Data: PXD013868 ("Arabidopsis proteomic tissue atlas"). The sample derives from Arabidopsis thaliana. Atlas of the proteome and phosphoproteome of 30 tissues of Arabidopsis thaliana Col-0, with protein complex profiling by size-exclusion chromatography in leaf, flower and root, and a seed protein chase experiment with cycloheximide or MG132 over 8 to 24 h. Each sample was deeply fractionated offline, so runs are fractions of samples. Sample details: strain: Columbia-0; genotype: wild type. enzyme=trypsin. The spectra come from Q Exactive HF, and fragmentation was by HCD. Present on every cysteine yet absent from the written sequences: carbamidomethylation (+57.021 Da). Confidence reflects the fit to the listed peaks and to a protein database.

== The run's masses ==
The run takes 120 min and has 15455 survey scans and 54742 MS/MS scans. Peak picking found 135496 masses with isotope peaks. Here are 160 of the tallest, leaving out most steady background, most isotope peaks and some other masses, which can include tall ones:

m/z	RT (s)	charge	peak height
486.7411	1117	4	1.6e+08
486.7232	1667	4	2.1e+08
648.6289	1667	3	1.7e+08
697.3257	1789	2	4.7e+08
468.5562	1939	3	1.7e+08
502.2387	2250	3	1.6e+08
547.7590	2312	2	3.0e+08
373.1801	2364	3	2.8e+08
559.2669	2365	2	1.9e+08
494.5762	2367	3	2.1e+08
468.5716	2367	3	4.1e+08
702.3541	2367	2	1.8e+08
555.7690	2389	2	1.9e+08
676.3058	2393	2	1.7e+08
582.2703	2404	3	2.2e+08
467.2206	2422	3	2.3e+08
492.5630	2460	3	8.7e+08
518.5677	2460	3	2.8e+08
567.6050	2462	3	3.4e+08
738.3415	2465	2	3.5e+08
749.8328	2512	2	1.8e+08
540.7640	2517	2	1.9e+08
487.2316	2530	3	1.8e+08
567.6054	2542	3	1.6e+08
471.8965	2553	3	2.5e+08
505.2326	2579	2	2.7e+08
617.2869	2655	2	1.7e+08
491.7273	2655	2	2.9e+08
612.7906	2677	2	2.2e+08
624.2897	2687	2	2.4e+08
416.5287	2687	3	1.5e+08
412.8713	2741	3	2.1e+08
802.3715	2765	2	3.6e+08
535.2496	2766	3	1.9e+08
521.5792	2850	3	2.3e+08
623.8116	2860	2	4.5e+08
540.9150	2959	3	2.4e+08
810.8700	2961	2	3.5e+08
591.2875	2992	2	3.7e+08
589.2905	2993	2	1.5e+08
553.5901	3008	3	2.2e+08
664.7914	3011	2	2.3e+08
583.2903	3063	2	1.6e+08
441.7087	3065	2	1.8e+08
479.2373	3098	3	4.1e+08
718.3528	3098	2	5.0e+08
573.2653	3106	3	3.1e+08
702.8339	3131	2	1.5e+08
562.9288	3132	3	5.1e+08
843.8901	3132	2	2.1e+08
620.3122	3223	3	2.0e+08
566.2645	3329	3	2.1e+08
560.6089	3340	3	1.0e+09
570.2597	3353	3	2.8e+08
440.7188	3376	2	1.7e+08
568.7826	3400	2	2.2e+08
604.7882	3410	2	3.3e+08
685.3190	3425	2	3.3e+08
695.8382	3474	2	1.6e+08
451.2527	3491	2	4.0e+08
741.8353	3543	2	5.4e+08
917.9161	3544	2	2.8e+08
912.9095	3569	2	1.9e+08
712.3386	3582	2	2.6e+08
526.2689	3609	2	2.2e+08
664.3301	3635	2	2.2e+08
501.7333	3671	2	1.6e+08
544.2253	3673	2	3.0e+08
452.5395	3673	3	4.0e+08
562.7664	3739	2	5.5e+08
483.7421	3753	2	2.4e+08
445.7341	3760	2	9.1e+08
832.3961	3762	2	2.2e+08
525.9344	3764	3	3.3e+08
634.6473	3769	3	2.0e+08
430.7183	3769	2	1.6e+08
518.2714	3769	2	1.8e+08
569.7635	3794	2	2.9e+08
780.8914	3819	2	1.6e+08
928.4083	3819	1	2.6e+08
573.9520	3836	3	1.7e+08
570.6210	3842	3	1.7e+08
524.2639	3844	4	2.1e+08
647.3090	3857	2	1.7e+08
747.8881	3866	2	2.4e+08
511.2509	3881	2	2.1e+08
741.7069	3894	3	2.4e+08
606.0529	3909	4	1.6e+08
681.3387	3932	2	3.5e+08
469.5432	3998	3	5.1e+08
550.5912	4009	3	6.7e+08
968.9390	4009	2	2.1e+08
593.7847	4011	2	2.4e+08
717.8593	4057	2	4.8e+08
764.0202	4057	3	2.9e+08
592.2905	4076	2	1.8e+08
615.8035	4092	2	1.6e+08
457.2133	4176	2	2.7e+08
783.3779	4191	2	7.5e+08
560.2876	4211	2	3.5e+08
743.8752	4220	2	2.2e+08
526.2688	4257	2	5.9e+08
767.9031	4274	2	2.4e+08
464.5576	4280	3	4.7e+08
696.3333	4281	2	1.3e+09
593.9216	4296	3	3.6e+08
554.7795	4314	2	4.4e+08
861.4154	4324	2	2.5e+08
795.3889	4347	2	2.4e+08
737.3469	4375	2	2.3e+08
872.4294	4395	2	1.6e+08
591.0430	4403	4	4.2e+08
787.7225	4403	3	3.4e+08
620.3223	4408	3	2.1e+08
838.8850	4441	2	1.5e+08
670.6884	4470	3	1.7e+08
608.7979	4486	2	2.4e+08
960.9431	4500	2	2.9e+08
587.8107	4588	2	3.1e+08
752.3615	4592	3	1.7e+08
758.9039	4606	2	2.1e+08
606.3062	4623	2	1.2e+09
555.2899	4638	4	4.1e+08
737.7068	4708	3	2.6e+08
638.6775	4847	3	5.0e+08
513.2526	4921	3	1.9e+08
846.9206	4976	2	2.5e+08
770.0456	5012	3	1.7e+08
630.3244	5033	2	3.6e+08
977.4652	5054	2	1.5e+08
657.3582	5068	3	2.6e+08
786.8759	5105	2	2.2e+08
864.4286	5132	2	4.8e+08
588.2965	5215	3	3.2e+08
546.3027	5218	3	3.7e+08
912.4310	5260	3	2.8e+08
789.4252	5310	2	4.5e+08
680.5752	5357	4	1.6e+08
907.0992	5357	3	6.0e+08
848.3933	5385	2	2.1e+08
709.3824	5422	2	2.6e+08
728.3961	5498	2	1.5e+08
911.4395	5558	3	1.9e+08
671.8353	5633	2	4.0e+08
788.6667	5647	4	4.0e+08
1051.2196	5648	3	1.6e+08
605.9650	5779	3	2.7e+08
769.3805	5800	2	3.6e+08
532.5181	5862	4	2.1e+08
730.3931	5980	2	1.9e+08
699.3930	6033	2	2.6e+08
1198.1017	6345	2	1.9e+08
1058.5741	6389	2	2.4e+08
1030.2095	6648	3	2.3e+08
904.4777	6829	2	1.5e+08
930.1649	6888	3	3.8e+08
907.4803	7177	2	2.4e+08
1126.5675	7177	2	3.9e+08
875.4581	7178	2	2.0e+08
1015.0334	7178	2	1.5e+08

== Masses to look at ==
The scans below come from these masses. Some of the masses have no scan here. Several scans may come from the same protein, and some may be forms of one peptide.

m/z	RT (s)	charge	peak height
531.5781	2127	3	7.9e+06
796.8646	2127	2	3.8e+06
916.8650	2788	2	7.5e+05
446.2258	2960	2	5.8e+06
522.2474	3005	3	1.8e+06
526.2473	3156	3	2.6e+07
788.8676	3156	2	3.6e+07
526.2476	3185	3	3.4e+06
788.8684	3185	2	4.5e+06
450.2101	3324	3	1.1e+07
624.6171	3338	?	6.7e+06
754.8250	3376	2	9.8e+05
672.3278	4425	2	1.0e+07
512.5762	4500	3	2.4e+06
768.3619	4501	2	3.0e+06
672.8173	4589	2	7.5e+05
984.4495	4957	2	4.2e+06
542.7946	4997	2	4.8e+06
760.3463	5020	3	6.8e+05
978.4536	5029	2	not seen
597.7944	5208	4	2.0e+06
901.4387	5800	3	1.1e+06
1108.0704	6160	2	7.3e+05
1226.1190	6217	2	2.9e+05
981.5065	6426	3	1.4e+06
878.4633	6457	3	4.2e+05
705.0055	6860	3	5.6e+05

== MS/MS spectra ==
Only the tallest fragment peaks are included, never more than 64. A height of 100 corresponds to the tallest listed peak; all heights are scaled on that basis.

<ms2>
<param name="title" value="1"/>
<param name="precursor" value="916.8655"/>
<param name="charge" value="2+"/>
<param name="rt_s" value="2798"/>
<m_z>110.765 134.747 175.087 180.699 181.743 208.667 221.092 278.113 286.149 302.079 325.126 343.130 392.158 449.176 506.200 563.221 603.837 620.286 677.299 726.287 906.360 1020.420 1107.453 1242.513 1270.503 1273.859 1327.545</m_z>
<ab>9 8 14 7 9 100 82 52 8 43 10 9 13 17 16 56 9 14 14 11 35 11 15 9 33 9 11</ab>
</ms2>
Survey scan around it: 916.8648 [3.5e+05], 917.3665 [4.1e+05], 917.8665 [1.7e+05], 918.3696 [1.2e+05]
Call: REGGGYGGGDGGSYGGGGGGW(+15.99)
Estimated confidence: probable
Source protein: Glycine-rich RNA-binding protein 8 (RBG8, Q03251)
Interpreted peaks:
221.09 → y1+
278.11 → y2+
286.15 → b2+
392.16 → y4+
449.18 → y5+
506.20 → y6+
563.22 → y7+
620.29 → b6+
677.30 → b7+
726.29 → y8+
906.36 → b10+
1020.42 → b12+
1107.45 → b13+
1242.51 → a14+
1270.50 → b14+
1327.55 → b15+

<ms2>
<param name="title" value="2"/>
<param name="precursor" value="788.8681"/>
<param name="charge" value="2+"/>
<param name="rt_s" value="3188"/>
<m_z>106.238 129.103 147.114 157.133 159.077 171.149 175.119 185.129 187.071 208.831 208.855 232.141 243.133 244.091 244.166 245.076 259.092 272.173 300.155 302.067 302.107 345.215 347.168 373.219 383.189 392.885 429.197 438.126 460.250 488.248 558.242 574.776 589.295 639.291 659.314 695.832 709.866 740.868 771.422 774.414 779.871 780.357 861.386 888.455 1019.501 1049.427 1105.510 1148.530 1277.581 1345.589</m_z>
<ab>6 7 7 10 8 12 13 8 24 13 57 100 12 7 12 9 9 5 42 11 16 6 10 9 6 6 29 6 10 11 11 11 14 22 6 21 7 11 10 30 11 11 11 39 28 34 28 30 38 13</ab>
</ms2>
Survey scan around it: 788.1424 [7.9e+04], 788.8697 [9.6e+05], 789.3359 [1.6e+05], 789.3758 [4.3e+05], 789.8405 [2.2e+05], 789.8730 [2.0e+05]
Call: DAIEEMNGKELDGR
Estimated confidence: confident
Source protein: Glycine-rich RNA-binding protein 8 (RBG8, Q03251)
Interpreted peaks:
157.13 → internal-AI-CO
159.08 → a2+
175.12 → y1+
185.13 → internal-AI
187.07 → b2+
232.14 → y2+
243.13 → internal-IE
259.09 → internal-EE
300.16 → b3+
347.17 → y3+
429.20 → b4+
460.25 → y4+
558.24 → b5+
574.78 → y10++
589.30 → y5+
639.29 → y11++
695.83 → y12++
774.41 → y7+
779.87 → parent-H2O++
780.36 → parent-NH3++
888.46 → y8+
1019.50 → y9+
1148.53 → y10+
1277.58 → y11+
1345.59 → b12+

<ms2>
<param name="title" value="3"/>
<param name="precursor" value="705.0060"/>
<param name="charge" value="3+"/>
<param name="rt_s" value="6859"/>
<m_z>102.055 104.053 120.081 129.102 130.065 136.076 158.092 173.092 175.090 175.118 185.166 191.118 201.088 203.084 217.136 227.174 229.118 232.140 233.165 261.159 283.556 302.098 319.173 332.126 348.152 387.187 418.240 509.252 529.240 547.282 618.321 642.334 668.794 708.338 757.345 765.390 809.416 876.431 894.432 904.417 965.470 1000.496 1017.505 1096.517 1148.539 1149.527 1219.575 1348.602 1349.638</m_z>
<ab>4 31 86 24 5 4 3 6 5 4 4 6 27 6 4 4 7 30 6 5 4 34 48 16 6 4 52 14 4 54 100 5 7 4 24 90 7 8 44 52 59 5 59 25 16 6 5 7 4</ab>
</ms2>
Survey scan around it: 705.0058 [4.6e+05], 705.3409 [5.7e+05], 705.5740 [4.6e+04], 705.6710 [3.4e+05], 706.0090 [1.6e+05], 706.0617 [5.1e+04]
Call: KNNGDLDFLMAEFAEVSGR
Estimated confidence: confident
Source protein: MAP3K epsilon protein kinase 1 (M3KE1, Q9LJD8)
Interpreted peaks:
102.06 → imm(E)
104.05 → imm(M)
120.08 → imm(F)
158.09 → y1-NH3+
173.09 → internal-AE-CO
175.09 → internal-MA-CO
175.12 → y1+
201.09 → internal-AE
203.08 → internal-MA
229.12 → internal-DL
232.14 → y2+
233.17 → internal-FL-CO
261.16 → internal-FL
319.17 → y3+
332.13 → internal-MAE
387.19 → internal-AEVS
418.24 → y4+
509.25 → b9++
529.24 → b5+
547.28 → y5+
618.32 → y6+
757.35 → b7+
765.39 → y7+
876.43 → y8-H2O+
894.43 → y8+
904.42 → b8+
965.47 → y9+
1017.51 → b9+
1096.52 → y10+
1148.54 → b10+
1219.58 → b11+
1348.60 → b12+

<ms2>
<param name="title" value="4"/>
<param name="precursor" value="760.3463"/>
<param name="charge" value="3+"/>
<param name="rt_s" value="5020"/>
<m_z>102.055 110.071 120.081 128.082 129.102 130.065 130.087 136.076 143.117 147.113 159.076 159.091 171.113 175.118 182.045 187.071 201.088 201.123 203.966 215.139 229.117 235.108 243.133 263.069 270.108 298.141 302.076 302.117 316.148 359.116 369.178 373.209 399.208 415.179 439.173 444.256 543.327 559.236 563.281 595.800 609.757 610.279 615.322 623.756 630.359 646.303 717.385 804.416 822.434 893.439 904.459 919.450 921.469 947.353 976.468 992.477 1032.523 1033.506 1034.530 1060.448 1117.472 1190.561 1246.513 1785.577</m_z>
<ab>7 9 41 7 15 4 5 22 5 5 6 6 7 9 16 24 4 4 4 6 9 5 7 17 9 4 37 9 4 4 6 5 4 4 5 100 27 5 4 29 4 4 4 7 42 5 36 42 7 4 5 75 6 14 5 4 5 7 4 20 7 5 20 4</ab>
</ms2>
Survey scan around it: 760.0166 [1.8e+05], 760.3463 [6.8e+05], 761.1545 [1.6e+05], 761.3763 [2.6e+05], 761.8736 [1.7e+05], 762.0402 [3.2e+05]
Call: no reliable match
A peptide near this m/z would explain some peaks: DM(+15.99)MDKYFIGEIDSSSVPATR, 3+, precursor 760.02. Ions: y1+ 175.12, b2+ 263.07, y4+ 444.26, y5+ 543.33, y6+ 630.36, y7+ 717.39, y8+ 804.42, y9+ 919.45, b8+ 1060.45, b9+ 1117.47, b10+ 1246.51

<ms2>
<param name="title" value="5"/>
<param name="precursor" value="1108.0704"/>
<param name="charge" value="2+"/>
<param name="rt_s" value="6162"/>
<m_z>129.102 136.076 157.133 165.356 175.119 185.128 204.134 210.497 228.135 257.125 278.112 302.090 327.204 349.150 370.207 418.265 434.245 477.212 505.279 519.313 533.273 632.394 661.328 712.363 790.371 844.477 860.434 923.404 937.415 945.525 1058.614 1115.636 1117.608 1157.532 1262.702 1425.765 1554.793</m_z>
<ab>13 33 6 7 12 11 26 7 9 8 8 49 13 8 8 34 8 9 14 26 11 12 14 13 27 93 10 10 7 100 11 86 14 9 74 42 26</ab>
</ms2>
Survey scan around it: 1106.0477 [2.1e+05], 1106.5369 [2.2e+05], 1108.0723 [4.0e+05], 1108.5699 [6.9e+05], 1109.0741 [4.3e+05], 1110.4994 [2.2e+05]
Call: LAYGGAQEYFGITPDLTTLGK
Estimated confidence: confident
Source protein: Glutamate-1-semialdehyde 2,1-aminomutase 1, chloroplastic (GSA1, P42799) (or a close relative)
Interpreted peaks:
129.10 → y1-H2O+
136.08 → imm(Y)
157.13 → a2+
185.13 → b2+
204.13 → y2+
257.13 → internal-GAQ
278.11 → internal-YGG
349.15 → internal-AYGG
418.27 → y4+
505.28 → a6+
519.31 → y5+
533.27 → b6+
632.39 → y6+
661.33 → b7+
790.37 → b8+
844.48 → y8+
945.53 → y9+
1058.61 → y10+
1115.64 → y11+
1157.53 → b11+
1262.70 → y12+
1425.77 → y13+
1554.79 → y14+

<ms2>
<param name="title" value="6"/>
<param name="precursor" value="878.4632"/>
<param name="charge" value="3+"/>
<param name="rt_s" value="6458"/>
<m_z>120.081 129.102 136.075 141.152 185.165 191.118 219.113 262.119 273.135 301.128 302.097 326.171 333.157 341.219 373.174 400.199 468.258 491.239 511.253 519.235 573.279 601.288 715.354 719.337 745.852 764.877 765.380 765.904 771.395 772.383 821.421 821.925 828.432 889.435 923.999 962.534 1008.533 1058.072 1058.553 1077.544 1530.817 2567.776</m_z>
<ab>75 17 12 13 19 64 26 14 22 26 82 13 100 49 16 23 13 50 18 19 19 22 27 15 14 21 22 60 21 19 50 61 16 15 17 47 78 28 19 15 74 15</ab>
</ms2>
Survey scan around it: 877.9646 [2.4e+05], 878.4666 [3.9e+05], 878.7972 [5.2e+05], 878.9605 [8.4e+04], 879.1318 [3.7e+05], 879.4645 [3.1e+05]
Call: AFNWVGLDSIPLDKDPQLLSGGYK
Estimated confidence: probable
Source protein: ABC transporter I family member 11, chloroplastic (ABCI11, Q8LEF6)
Interpreted peaks:
120.08 → imm(F)
129.10 → y1-H2O+
136.08 → imm(Y)
191.12 → a2+
219.11 → b2+
262.12 → internal-FN
273.14 → internal-NW-CO
301.13 → internal-NW
326.17 → internal-PLD
333.16 → b3+
373.17 → internal-GLDS
400.20 → internal-NWV
491.24 → a4+
511.25 → y5+
519.24 → b4+
765.90 → y14++
962.53 → y9+
1008.53 → y19++
1058.07 → y20++
1530.82 → y14+

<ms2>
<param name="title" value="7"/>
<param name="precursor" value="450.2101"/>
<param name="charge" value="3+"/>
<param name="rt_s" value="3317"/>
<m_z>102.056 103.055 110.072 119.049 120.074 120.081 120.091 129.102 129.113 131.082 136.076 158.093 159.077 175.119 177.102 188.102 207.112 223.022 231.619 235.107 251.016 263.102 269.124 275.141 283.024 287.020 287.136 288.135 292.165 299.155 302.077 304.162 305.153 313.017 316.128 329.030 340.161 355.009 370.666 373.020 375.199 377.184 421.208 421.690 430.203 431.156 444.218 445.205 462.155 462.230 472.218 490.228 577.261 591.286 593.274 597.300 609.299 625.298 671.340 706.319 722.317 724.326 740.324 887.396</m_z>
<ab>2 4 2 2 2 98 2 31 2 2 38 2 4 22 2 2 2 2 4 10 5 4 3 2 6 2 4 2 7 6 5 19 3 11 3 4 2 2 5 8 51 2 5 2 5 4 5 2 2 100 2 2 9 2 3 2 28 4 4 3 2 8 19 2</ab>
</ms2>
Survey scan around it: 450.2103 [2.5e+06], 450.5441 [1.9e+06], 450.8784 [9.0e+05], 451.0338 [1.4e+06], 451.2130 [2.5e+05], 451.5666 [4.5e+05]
Call: YKEGFDFSAER
Estimated confidence: confident
Source protein: L-galactose dehydrogenase (LGALDH, O81884)
Interpreted peaks:
102.06 → imm(E)
120.08 → imm(F)
129.11 → imm(R)
131.08 → internal-SA-CO
136.08 → imm(Y)
158.09 → y1-NH3+
159.08 → internal-SA
175.12 → y1+
188.10 → y3++
207.11 → internal-FS-CO
231.62 → y4++
235.11 → internal-FS
263.10 → internal-FD
275.14 → b2-NH3+
287.14 → y2-NH3+
292.17 → b2+
304.16 → y2+
305.15 → y5++
370.67 → b6++
375.20 → y3+
421.21 → b3+
444.22 → y4-H2O+
445.21 → y4-NH3+
462.23 → y4+
591.29 → y5-H2O+
597.30 → a5+
609.30 → y5+
625.30 → b5+
706.32 → y6-H2O+
722.32 → b6-H2O+
724.33 → y6+
740.32 → b6+
887.40 → b7+

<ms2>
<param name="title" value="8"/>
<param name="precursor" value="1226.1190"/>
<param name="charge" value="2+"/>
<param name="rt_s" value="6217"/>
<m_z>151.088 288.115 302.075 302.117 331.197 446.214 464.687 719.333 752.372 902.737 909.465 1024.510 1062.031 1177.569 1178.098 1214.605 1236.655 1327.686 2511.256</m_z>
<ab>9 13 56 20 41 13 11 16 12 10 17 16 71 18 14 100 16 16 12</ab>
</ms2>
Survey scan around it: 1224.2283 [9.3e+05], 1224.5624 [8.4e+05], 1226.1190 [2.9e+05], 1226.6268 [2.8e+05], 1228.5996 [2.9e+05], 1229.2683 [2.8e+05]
Call: VIDPPTEGSNLIPGDILWSDPSK via the M+1 peak
Estimated confidence: probable
Source protein: Serine/threonine-protein phosphatase 7 long form homolog (MAIL3, Q9LNG5)
Interpreted peaks:
288.12 → internal-TEG
331.20 → y3+
719.33 → y6+
1062.03 → y20++
1214.61 → y11+
1236.66 → b12+
1327.69 → y12+

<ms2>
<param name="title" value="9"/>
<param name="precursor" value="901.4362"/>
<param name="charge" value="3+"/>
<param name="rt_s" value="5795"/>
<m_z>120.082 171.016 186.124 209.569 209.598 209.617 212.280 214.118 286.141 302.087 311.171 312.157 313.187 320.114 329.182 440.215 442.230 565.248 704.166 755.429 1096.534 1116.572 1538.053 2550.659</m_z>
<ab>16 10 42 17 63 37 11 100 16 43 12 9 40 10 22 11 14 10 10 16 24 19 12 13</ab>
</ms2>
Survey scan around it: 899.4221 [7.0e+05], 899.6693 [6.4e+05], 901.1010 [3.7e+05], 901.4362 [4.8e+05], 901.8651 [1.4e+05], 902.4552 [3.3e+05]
Call: VNVEEAGEMTLTM(+15.99)AHPLKCTPVTR via the M+2 peak
Estimated confidence: unlikely
Alternative assignments: VNVEEAGEM(+15.99)TLTMAHPLKCTPVTR via the M+2 peak, unlikely
Same sequence; the site is what is uncertain.
Source protein: Cytochrome P450, family 705, subfamily A, polypeptide 27 (CYP705A27, F4I6I6), if the peptide is right
Interpreted peaks under the best match:
186.12 → a2+
214.12 → b2+
313.19 → b3+
442.23 → b4+

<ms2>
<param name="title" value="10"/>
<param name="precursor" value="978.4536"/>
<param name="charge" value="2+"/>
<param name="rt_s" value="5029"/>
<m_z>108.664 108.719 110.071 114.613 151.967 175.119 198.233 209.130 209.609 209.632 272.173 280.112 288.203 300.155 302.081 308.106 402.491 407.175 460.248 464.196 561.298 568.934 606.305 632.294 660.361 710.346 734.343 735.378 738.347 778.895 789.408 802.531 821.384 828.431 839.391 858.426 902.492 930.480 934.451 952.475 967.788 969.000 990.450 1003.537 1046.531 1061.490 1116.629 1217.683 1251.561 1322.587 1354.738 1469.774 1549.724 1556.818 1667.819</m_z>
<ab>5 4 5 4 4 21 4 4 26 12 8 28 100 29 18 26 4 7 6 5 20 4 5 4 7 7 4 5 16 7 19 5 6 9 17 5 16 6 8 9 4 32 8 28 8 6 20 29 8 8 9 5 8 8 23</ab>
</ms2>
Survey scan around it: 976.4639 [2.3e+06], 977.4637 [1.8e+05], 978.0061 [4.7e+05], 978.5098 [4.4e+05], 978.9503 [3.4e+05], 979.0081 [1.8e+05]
Call: CFVGGLAW(+3.99)ATNDEDLQR
Estimated confidence: probable
Source protein: Glycine-rich RNA-binding protein 8 (RBG8, Q03251)
Interpreted peaks:
175.12 → y1+
280.11 → a2+
308.11 → b2+
407.18 → b3+
464.20 → b4+
738.35 → y13-NH3++
990.45 → y8+
1061.49 → y9+
1251.56 → y10+
1322.59 → y11+
1549.72 → y14+

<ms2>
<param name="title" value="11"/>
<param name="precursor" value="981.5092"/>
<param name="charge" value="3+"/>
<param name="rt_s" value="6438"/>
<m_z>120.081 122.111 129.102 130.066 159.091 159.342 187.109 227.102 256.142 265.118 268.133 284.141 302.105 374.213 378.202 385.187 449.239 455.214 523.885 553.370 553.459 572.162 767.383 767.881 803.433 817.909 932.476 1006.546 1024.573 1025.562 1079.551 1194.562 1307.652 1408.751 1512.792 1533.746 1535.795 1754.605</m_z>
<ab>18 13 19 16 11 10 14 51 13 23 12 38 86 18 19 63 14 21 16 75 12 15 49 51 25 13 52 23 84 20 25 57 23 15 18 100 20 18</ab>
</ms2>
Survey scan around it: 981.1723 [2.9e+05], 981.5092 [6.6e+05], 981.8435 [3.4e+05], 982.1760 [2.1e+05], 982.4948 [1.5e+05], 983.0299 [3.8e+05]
Call: EQDVKPTLLPWTPEIDFETNTLAQR via the M+1 peak
Estimated confidence: probable
Source protein: COP1-interacting protein 7 (CIP7, O80386)
Interpreted peaks:
120.08 → imm(F)
159.09 → imm(W)
227.10 → internal-PE
374.21 → y3+
385.19 → internal-PWT
455.21 → internal-PEID
767.38 → y13++
767.88 → y13++ M+1
803.43 → y7+
817.91 → b14++
932.48 → y8+
1006.55 → b9-H2O+
1024.57 → b9+
1079.55 → y9+
1194.56 → y10+
1307.65 → y11+
1408.75 → b12+
1533.75 → y13+

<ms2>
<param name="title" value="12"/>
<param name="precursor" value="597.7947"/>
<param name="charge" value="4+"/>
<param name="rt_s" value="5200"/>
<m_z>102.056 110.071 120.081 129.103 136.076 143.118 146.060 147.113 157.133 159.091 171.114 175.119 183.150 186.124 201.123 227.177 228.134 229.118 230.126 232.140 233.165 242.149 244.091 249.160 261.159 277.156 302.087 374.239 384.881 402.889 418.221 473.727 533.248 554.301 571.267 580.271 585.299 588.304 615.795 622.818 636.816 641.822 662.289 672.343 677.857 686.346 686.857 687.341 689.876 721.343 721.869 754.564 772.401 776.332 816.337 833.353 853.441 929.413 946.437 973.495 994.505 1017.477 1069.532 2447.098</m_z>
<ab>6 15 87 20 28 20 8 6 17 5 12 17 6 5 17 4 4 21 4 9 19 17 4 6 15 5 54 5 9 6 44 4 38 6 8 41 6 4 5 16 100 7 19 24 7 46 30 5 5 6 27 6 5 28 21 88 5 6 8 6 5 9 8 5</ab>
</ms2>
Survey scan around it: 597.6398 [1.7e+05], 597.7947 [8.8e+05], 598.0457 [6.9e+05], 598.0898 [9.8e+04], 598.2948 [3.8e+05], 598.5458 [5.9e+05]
Call: KREPPSDDSFLVAIGNEDWGR
Estimated confidence: confident
Source protein: COP1-interacting protein 7 (CIP7, O80386)
Interpreted peaks:
102.06 → imm(E)
120.08 → imm(F)
143.12 → internal-VA-CO
159.09 → imm(W)
171.11 → internal-VA
175.12 → y1+
232.14 → y2+
233.17 → internal-FL-CO
242.15 → internal-AIG
244.09 → internal-NE
261.16 → internal-FL
418.22 → y3+
473.73 → y8++
533.25 → y4+
571.27 → b10-H2O++
580.27 → b10++
636.82 → b11++
662.29 → y5+
686.35 → b12++
721.87 → b13++
776.33 → y6+
833.35 → y7+
929.41 → y8-NH3+
946.44 → y8+
1017.48 → y9+

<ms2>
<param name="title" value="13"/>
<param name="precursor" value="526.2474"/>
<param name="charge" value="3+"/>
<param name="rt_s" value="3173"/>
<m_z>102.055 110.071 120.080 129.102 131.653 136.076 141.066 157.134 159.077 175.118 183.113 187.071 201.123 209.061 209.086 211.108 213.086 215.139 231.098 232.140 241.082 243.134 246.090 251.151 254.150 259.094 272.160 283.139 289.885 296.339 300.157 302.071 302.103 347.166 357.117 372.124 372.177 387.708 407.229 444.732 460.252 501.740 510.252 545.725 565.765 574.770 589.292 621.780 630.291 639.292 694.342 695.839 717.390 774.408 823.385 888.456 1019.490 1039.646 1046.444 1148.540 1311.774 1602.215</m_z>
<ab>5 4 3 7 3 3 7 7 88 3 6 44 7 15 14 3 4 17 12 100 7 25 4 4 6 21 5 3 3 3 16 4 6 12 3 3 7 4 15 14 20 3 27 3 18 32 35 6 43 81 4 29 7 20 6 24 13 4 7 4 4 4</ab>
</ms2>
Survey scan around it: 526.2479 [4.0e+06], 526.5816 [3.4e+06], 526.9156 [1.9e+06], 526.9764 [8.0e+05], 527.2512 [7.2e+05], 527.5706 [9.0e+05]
The same neutral mass as scan 2, at another charge and at about the same time. Shared peaks include scan 2's y5+, y7+, y8+, y9+, y10+, y10++, y11++ and y12++.
Call: DAIEEMNGKELDGR
Estimated confidence: confident
Source protein: Glycine-rich RNA-binding protein 8 (RBG8, Q03251)
Interpreted peaks:
102.06 → imm(E)
159.08 → a2+
175.12 → y1+
187.07 → b2+
215.14 → internal-IE-CO
231.10 → internal-EE-CO
232.14 → y2+
241.08 → internal-EE-H2O
243.13 → internal-IE
246.09 → internal-MN
259.09 → internal-EE
272.16 → a3+
300.16 → b3+
347.17 → y3+
372.18 → internal-IEE
387.71 → y7++
444.73 → y8++
460.25 → y4+
501.74 → y9-NH3++
510.25 → y9++
565.77 → y10-H2O++
574.77 → y10++
589.29 → y5+
630.29 → y11-H2O++
639.29 → y11++
695.84 → y12++
717.39 → y6+
774.41 → y7+
888.46 → y8+
1019.49 → y9+
1148.54 → y10+

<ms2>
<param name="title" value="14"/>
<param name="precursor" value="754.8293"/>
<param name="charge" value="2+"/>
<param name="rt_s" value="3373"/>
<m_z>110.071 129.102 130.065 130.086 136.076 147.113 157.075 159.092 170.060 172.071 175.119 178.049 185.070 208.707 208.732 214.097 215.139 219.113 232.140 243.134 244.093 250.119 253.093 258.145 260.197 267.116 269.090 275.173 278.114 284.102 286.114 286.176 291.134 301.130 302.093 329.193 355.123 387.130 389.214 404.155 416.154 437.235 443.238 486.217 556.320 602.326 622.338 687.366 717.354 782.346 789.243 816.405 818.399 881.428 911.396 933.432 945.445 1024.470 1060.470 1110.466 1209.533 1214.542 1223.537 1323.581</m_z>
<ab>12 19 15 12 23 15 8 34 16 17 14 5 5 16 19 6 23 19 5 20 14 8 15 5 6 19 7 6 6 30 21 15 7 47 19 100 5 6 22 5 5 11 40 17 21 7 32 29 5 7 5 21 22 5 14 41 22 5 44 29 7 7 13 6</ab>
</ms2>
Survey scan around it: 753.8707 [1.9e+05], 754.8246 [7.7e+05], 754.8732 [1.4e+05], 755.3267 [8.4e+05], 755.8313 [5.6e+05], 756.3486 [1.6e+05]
Call: GNNYDEEMLNPGR
Estimated confidence: probable
Source protein: COP1-interacting protein 7 (CIP7, O80386)
Interpreted peaks:
136.08 → imm(Y)
172.07 → b2+
175.12 → y1+
232.14 → y2+
269.09 → b3-NH3+
286.11 → b3+
329.19 → y3+
443.24 → y4+
556.32 → y5+
687.37 → y6+
816.41 → y7+
945.45 → y8+
1060.47 → y9+
1223.54 → y10+

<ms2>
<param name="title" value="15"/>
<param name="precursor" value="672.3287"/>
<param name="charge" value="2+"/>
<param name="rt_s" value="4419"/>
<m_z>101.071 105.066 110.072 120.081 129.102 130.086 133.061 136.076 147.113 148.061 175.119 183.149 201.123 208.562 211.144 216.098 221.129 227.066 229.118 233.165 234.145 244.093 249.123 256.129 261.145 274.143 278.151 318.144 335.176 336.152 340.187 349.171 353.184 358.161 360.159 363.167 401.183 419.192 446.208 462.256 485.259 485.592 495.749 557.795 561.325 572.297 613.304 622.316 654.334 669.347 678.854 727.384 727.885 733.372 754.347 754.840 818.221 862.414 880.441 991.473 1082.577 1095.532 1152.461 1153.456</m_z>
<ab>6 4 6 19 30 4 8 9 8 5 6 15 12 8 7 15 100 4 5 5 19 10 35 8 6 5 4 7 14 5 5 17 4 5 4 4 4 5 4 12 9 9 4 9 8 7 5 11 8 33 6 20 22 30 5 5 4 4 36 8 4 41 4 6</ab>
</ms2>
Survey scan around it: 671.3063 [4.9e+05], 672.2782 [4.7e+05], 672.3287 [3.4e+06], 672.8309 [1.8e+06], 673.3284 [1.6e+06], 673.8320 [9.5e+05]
Call: TFSQFGDVIDSK
Estimated confidence: confident
Source protein: Glycine-rich RNA-binding protein 8 (RBG8, Q03251)
Interpreted peaks:
101.07 → imm(Q)
120.08 → imm(F)
129.10 → y1-H2O+
130.09 → y1-NH3+
147.11 → y1+
201.12 → internal-ID-CO
216.10 → internal-SQ
221.13 → a2+
229.12 → internal-ID
234.15 → y2+
249.12 → b2+
318.14 → b3-H2O+
336.15 → b3+
349.17 → y3+
363.17 → internal-FSQ
419.19 → internal-FGDV
446.21 → b4-H2O+
462.26 → y4+
495.75 → y9-H2O++
561.33 → y5+
733.37 → y7+
880.44 → y8+
991.47 → y9-NH3+
1095.53 → y10+

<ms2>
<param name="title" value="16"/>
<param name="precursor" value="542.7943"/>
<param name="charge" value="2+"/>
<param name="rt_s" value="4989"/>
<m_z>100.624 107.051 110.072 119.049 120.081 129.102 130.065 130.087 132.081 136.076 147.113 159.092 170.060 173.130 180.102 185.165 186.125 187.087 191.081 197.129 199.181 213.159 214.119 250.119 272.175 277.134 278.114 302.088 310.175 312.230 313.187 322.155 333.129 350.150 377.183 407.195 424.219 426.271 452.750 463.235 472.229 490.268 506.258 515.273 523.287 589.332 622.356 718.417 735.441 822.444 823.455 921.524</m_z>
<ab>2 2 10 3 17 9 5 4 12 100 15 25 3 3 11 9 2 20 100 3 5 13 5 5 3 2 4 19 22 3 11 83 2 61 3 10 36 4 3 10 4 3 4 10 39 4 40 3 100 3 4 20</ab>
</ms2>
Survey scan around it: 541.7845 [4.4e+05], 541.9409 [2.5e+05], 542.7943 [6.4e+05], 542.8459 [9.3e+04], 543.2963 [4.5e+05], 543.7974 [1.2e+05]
Call: YWLVVNYK
Estimated confidence: confident
Source protein: Molybdenum cofactor sulfurase family protein (T19K24.17, O48588)
Interpreted peaks:
129.10 → y1-H2O+
130.09 → y1-NH3+
136.08 → imm(Y)
147.11 → y1+
159.09 → imm(W)
185.17 → internal-LV-CO
186.13 → internal-VN-CO
213.16 → internal-LV
214.12 → internal-VN
250.12 → internal-NY-CO
278.11 → internal-NY
310.18 → y2+
312.23 → internal-LVV
313.19 → internal-VVN
322.16 → a2+
350.15 → b2+
377.18 → internal-VNY
407.20 → y3-NH3+
424.22 → y3+
426.27 → internal-LVVN
452.75 → y7-NH3++
463.24 → b3+
506.26 → y4-NH3+
523.29 → y4+
622.36 → y5+
718.42 → y6-NH3+
735.44 → y6+
921.52 → y7+

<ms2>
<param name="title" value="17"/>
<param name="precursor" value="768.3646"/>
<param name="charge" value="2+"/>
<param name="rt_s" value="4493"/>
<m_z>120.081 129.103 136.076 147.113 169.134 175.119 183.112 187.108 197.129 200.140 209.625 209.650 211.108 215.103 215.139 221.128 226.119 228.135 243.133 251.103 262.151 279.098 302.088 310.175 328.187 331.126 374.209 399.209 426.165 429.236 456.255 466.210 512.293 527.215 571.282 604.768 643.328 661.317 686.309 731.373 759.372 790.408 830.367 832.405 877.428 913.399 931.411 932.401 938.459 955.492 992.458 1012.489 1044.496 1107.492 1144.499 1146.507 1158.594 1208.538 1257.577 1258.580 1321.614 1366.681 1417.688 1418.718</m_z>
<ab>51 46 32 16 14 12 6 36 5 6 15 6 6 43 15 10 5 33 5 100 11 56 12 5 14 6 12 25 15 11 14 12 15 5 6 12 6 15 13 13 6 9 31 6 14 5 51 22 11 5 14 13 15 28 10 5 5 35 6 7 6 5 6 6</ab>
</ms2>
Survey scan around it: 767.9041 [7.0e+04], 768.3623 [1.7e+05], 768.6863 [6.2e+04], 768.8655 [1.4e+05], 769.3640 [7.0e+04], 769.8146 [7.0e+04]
Call: DVLTDDSFMIHSR
Estimated confidence: confident
Source protein: COP1-interacting protein 7 (CIP7, O80386)
Interpreted peaks:
120.08 → imm(F)
175.12 → y1+
187.11 → a2+
215.10 → b2+
262.15 → y2+
310.18 → b3-H2O+
328.19 → b3+
399.21 → y3+
429.24 → b4+
512.29 → y4+
604.77 → y10++
643.33 → y5+
661.32 → y11++
790.41 → y6+
877.43 → y7+
992.46 → y8+
1107.49 → y9+
1208.54 → y10+
1321.61 → y11+

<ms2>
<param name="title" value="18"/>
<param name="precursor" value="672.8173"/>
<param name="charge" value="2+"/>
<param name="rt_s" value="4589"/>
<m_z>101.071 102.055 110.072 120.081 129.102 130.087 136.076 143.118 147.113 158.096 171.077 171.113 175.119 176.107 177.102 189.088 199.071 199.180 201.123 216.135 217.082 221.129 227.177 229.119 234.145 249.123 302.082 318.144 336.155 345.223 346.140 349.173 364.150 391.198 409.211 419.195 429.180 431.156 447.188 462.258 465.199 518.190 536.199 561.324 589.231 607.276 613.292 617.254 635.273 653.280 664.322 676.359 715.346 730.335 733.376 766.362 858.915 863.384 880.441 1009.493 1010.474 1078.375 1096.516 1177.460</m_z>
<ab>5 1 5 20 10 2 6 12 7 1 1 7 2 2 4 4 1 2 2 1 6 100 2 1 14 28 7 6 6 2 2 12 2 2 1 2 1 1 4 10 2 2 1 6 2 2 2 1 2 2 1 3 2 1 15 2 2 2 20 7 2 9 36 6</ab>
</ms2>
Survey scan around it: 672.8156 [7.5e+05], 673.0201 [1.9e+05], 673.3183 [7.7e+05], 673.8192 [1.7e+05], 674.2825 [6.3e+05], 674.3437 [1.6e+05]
Relative to scan 15, this peptide measures about 0.98 Da heavier. Recurring here: scan 15's b3+, y1+, y2+, y3+, y4+, y5+, y7+ and y8+. Shifted by that mass: scan 15's y10+ to 1096.52.
Call: TFSQ(+0.98)FGDVIDSK
Estimated confidence: confident
Source protein: Glycine-rich RNA-binding protein 8 (RBG8, Q03251)
Interpreted peaks:
120.08 → imm(F)
129.10 → y1-H2O+
130.09 → y1-NH3+
147.11 → y1+
189.09 → internal-SQ(+0.98)-CO
199.07 → internal-SQ(+0.98)-H2O
201.12 → internal-ID-CO
216.14 → y2-H2O+
217.08 → internal-SQ(+0.98)
221.13 → a2+
229.12 → internal-ID
234.15 → y2+
249.12 → b2+
318.14 → b3-H2O+
336.16 → b3+
346.14 → internal-FSQ(+0.98)-H2O
349.17 → y3+
364.15 → internal-FSQ(+0.98)
419.20 → internal-FGDV
447.19 → b4-H2O+
462.26 → y4+
465.20 → b4+
561.32 → y5+
613.29 → y11-H2O++
676.36 → y6+
733.38 → y7+
880.44 → y8+
1009.49 → y9+
1096.52 → y10+

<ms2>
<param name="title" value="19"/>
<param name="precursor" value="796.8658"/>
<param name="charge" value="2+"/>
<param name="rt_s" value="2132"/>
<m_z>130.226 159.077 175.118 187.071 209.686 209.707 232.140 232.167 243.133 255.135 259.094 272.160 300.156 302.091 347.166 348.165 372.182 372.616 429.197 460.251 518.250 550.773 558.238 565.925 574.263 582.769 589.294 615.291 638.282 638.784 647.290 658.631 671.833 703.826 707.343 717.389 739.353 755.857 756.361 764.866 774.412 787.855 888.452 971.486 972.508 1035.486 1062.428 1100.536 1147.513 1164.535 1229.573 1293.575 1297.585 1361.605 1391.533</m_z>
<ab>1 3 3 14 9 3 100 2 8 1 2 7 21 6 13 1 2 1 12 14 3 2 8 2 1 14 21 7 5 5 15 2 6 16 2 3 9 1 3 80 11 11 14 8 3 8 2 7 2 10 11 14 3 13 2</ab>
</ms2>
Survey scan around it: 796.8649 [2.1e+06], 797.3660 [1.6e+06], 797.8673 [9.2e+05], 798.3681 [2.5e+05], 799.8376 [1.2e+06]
Compared with scan 2, the neutral mass is about 16.00 Da heavier. The peaks in common include scan 2's b5+, y1+, y2+, y3+, y4+, y5+, y7+ and y8+. Moved by the same mass, divided by the ion's charge: scan 2's y9+ to 1035.49, y10+ to 1164.54, y10++ to 582.77, y11+ to 1293.58, y11++ to 647.29.
Call: DAIEEM(+15.99)NGKELDGR
Estimated confidence: confident
Source protein: Glycine-rich RNA-binding protein 8 (RBG8, Q03251)
Interpreted peaks:
159.08 → a2+
175.12 → y1+
187.07 → b2+
232.14 → y2+
243.13 → internal-IE
259.09 → internal-EE
272.16 → a3+
300.16 → b3+
347.17 → y3+
429.20 → b4+
460.25 → y4+
518.25 → y9++
550.77 → y10-CH4SO++
558.24 → b5+
582.77 → y10++
589.29 → y5+
615.29 → y11-CH4SO++
638.28 → y11-H2O++
638.78 → y11-NH3++
647.29 → y11++
671.83 → y12-CH4SO++
703.83 → y12++
717.39 → y6+
739.35 → y13++
764.87 → parent-CH4SO++
774.41 → y7+
787.86 → parent-H2O++
888.45 → y8+
971.49 → y9-CH4SO+
1035.49 → y9+
1100.54 → y10-CH4SO+
1147.51 → y10-NH3+
1164.54 → y10+
1229.57 → y11-CH4SO+
1293.58 → y11+
1297.59 → b12-CH4SO+

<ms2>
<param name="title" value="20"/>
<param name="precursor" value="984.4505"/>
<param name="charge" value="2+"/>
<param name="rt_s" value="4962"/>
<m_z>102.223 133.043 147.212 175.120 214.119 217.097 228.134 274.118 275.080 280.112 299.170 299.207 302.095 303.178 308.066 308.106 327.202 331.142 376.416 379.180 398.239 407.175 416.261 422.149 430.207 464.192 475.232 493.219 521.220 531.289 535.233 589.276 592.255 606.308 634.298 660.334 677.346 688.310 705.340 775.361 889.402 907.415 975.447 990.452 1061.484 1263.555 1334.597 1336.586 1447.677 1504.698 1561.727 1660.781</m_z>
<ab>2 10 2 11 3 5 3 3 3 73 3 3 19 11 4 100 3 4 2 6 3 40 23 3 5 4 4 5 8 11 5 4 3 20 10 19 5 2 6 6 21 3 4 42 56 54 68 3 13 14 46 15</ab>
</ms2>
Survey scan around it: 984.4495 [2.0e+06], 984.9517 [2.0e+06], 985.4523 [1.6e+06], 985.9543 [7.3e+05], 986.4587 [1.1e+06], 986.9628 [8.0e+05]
Relative to scan 10, this peptide measures about 11.99 Da heavier. Shared peaks include scan 10's b2+, b3+, b4+, y1+, y8+ and y9+. Shifted by that mass: scan 10's y10+ to 1263.56, y11+ to 1334.60, y14+ to 1561.73.
Call: CFVGGLAW(+15.99)ATNDEDLQR
Estimated confidence: probable
Source protein: Glycine-rich RNA-binding protein 8 (RBG8, Q03251)
Interpreted peaks:
133.04 → a1+
175.12 → y1+
214.12 → internal-VGG
228.13 → internal-GGL
274.12 → internal-AW(+15.99)
280.11 → a2+
299.17 → internal-GGLA
303.18 → y2+
308.11 → b2+
327.20 → internal-VGGL
379.18 → a3+
407.18 → b3+
416.26 → y3+
464.19 → b4+
493.22 → a5+
521.22 → b5+
531.29 → y4+
606.31 → a6+
634.30 → b6+
660.33 → y5+
677.35 → a7+
705.34 → b7+
775.36 → y6+
889.40 → y7+
907.42 → b8+
975.45 → parent-H2O++
990.45 → y8+
1061.48 → y9+
1263.56 → y10+
1334.60 → y11+
1447.68 → y12+
1504.70 → y13+
1561.73 → y14+
1660.78 → y15+

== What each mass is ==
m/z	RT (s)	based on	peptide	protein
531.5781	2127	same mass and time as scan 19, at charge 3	DAIEEM(+15.99)NGKELDGR	RBG8
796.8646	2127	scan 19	DAIEEM(+15.99)NGKELDGR	RBG8
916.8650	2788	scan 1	REGGGYGGGDGGSYGGGGGGW(+15.99)	RBG8
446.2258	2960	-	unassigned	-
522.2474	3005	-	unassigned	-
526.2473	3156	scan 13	DAIEEMNGKELDGR	RBG8
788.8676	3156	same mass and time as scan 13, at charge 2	DAIEEMNGKELDGR	RBG8
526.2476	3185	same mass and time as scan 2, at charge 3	DAIEEMNGKELDGR	RBG8
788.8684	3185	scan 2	DAIEEMNGKELDGR	RBG8
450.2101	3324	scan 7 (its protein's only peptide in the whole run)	YKEGFDFSAER	LGALDH (rests on one peptide)
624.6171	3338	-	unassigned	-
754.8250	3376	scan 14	GNNYDEEMLNPGR	CIP7
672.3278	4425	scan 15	TFSQFGDVIDSK	RBG8
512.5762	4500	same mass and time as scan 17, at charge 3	DVLTDDSFMIHSR	CIP7
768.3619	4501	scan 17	DVLTDDSFMIHSR	CIP7
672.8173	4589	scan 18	TFSQ(+0.98)FGDVIDSK	RBG8
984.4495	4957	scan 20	CFVGGLAW(+15.99)ATNDEDLQR	RBG8
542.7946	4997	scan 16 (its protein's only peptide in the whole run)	YWLVVNYK	T19K24.17 (rests on one peptide)
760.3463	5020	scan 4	unassigned	-
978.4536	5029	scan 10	CFVGGLAW(+3.99)ATNDEDLQR	RBG8
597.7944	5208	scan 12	KREPPSDDSFLVAIGNEDWGR	CIP7
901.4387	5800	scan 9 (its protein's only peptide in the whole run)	VNVEEAGEMTLTM(+15.99)AHPLKCTPVTR via the M+2 peak (only a guess)	CYP705A27, if the peptide is right (rests on one peptide)
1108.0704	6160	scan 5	LAYGGAQEYFGITPDLTTLGK	GSA1 (or a close relative)
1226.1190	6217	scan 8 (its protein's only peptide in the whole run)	VIDPPTEGSNLIPGDILWSDPSK via the M+1 peak	MAIL3 (rests on one peptide)
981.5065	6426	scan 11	EQDVKPTLLPWTPEIDFETNTLAQR via the M+1 peak	CIP7
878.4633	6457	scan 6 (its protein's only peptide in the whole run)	AFNWVGLDSIPLDKDPQLLSGGYK	ABCI11 (rests on one peptide)
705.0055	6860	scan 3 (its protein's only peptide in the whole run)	KNNGDLDFLMAEFAEVSGR	M3KE1 (rests on one peptide)

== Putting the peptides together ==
- Scans 1, 2, 10, 13, 15, 18, 19 and 20: 4 peptides of Glycine-rich RNA-binding protein 8 (RBG8, Q03251). These scans cover residues 8-36, 62-75 and 149-169 of its 169 residues.
- Scans 11, 12, 14 and 17: 4 peptides of COP1-interacting protein 7 (CIP7, O80386). These scans cover residues 499-519, 538-550, 611-623 and 670-694 of its 1058 residues.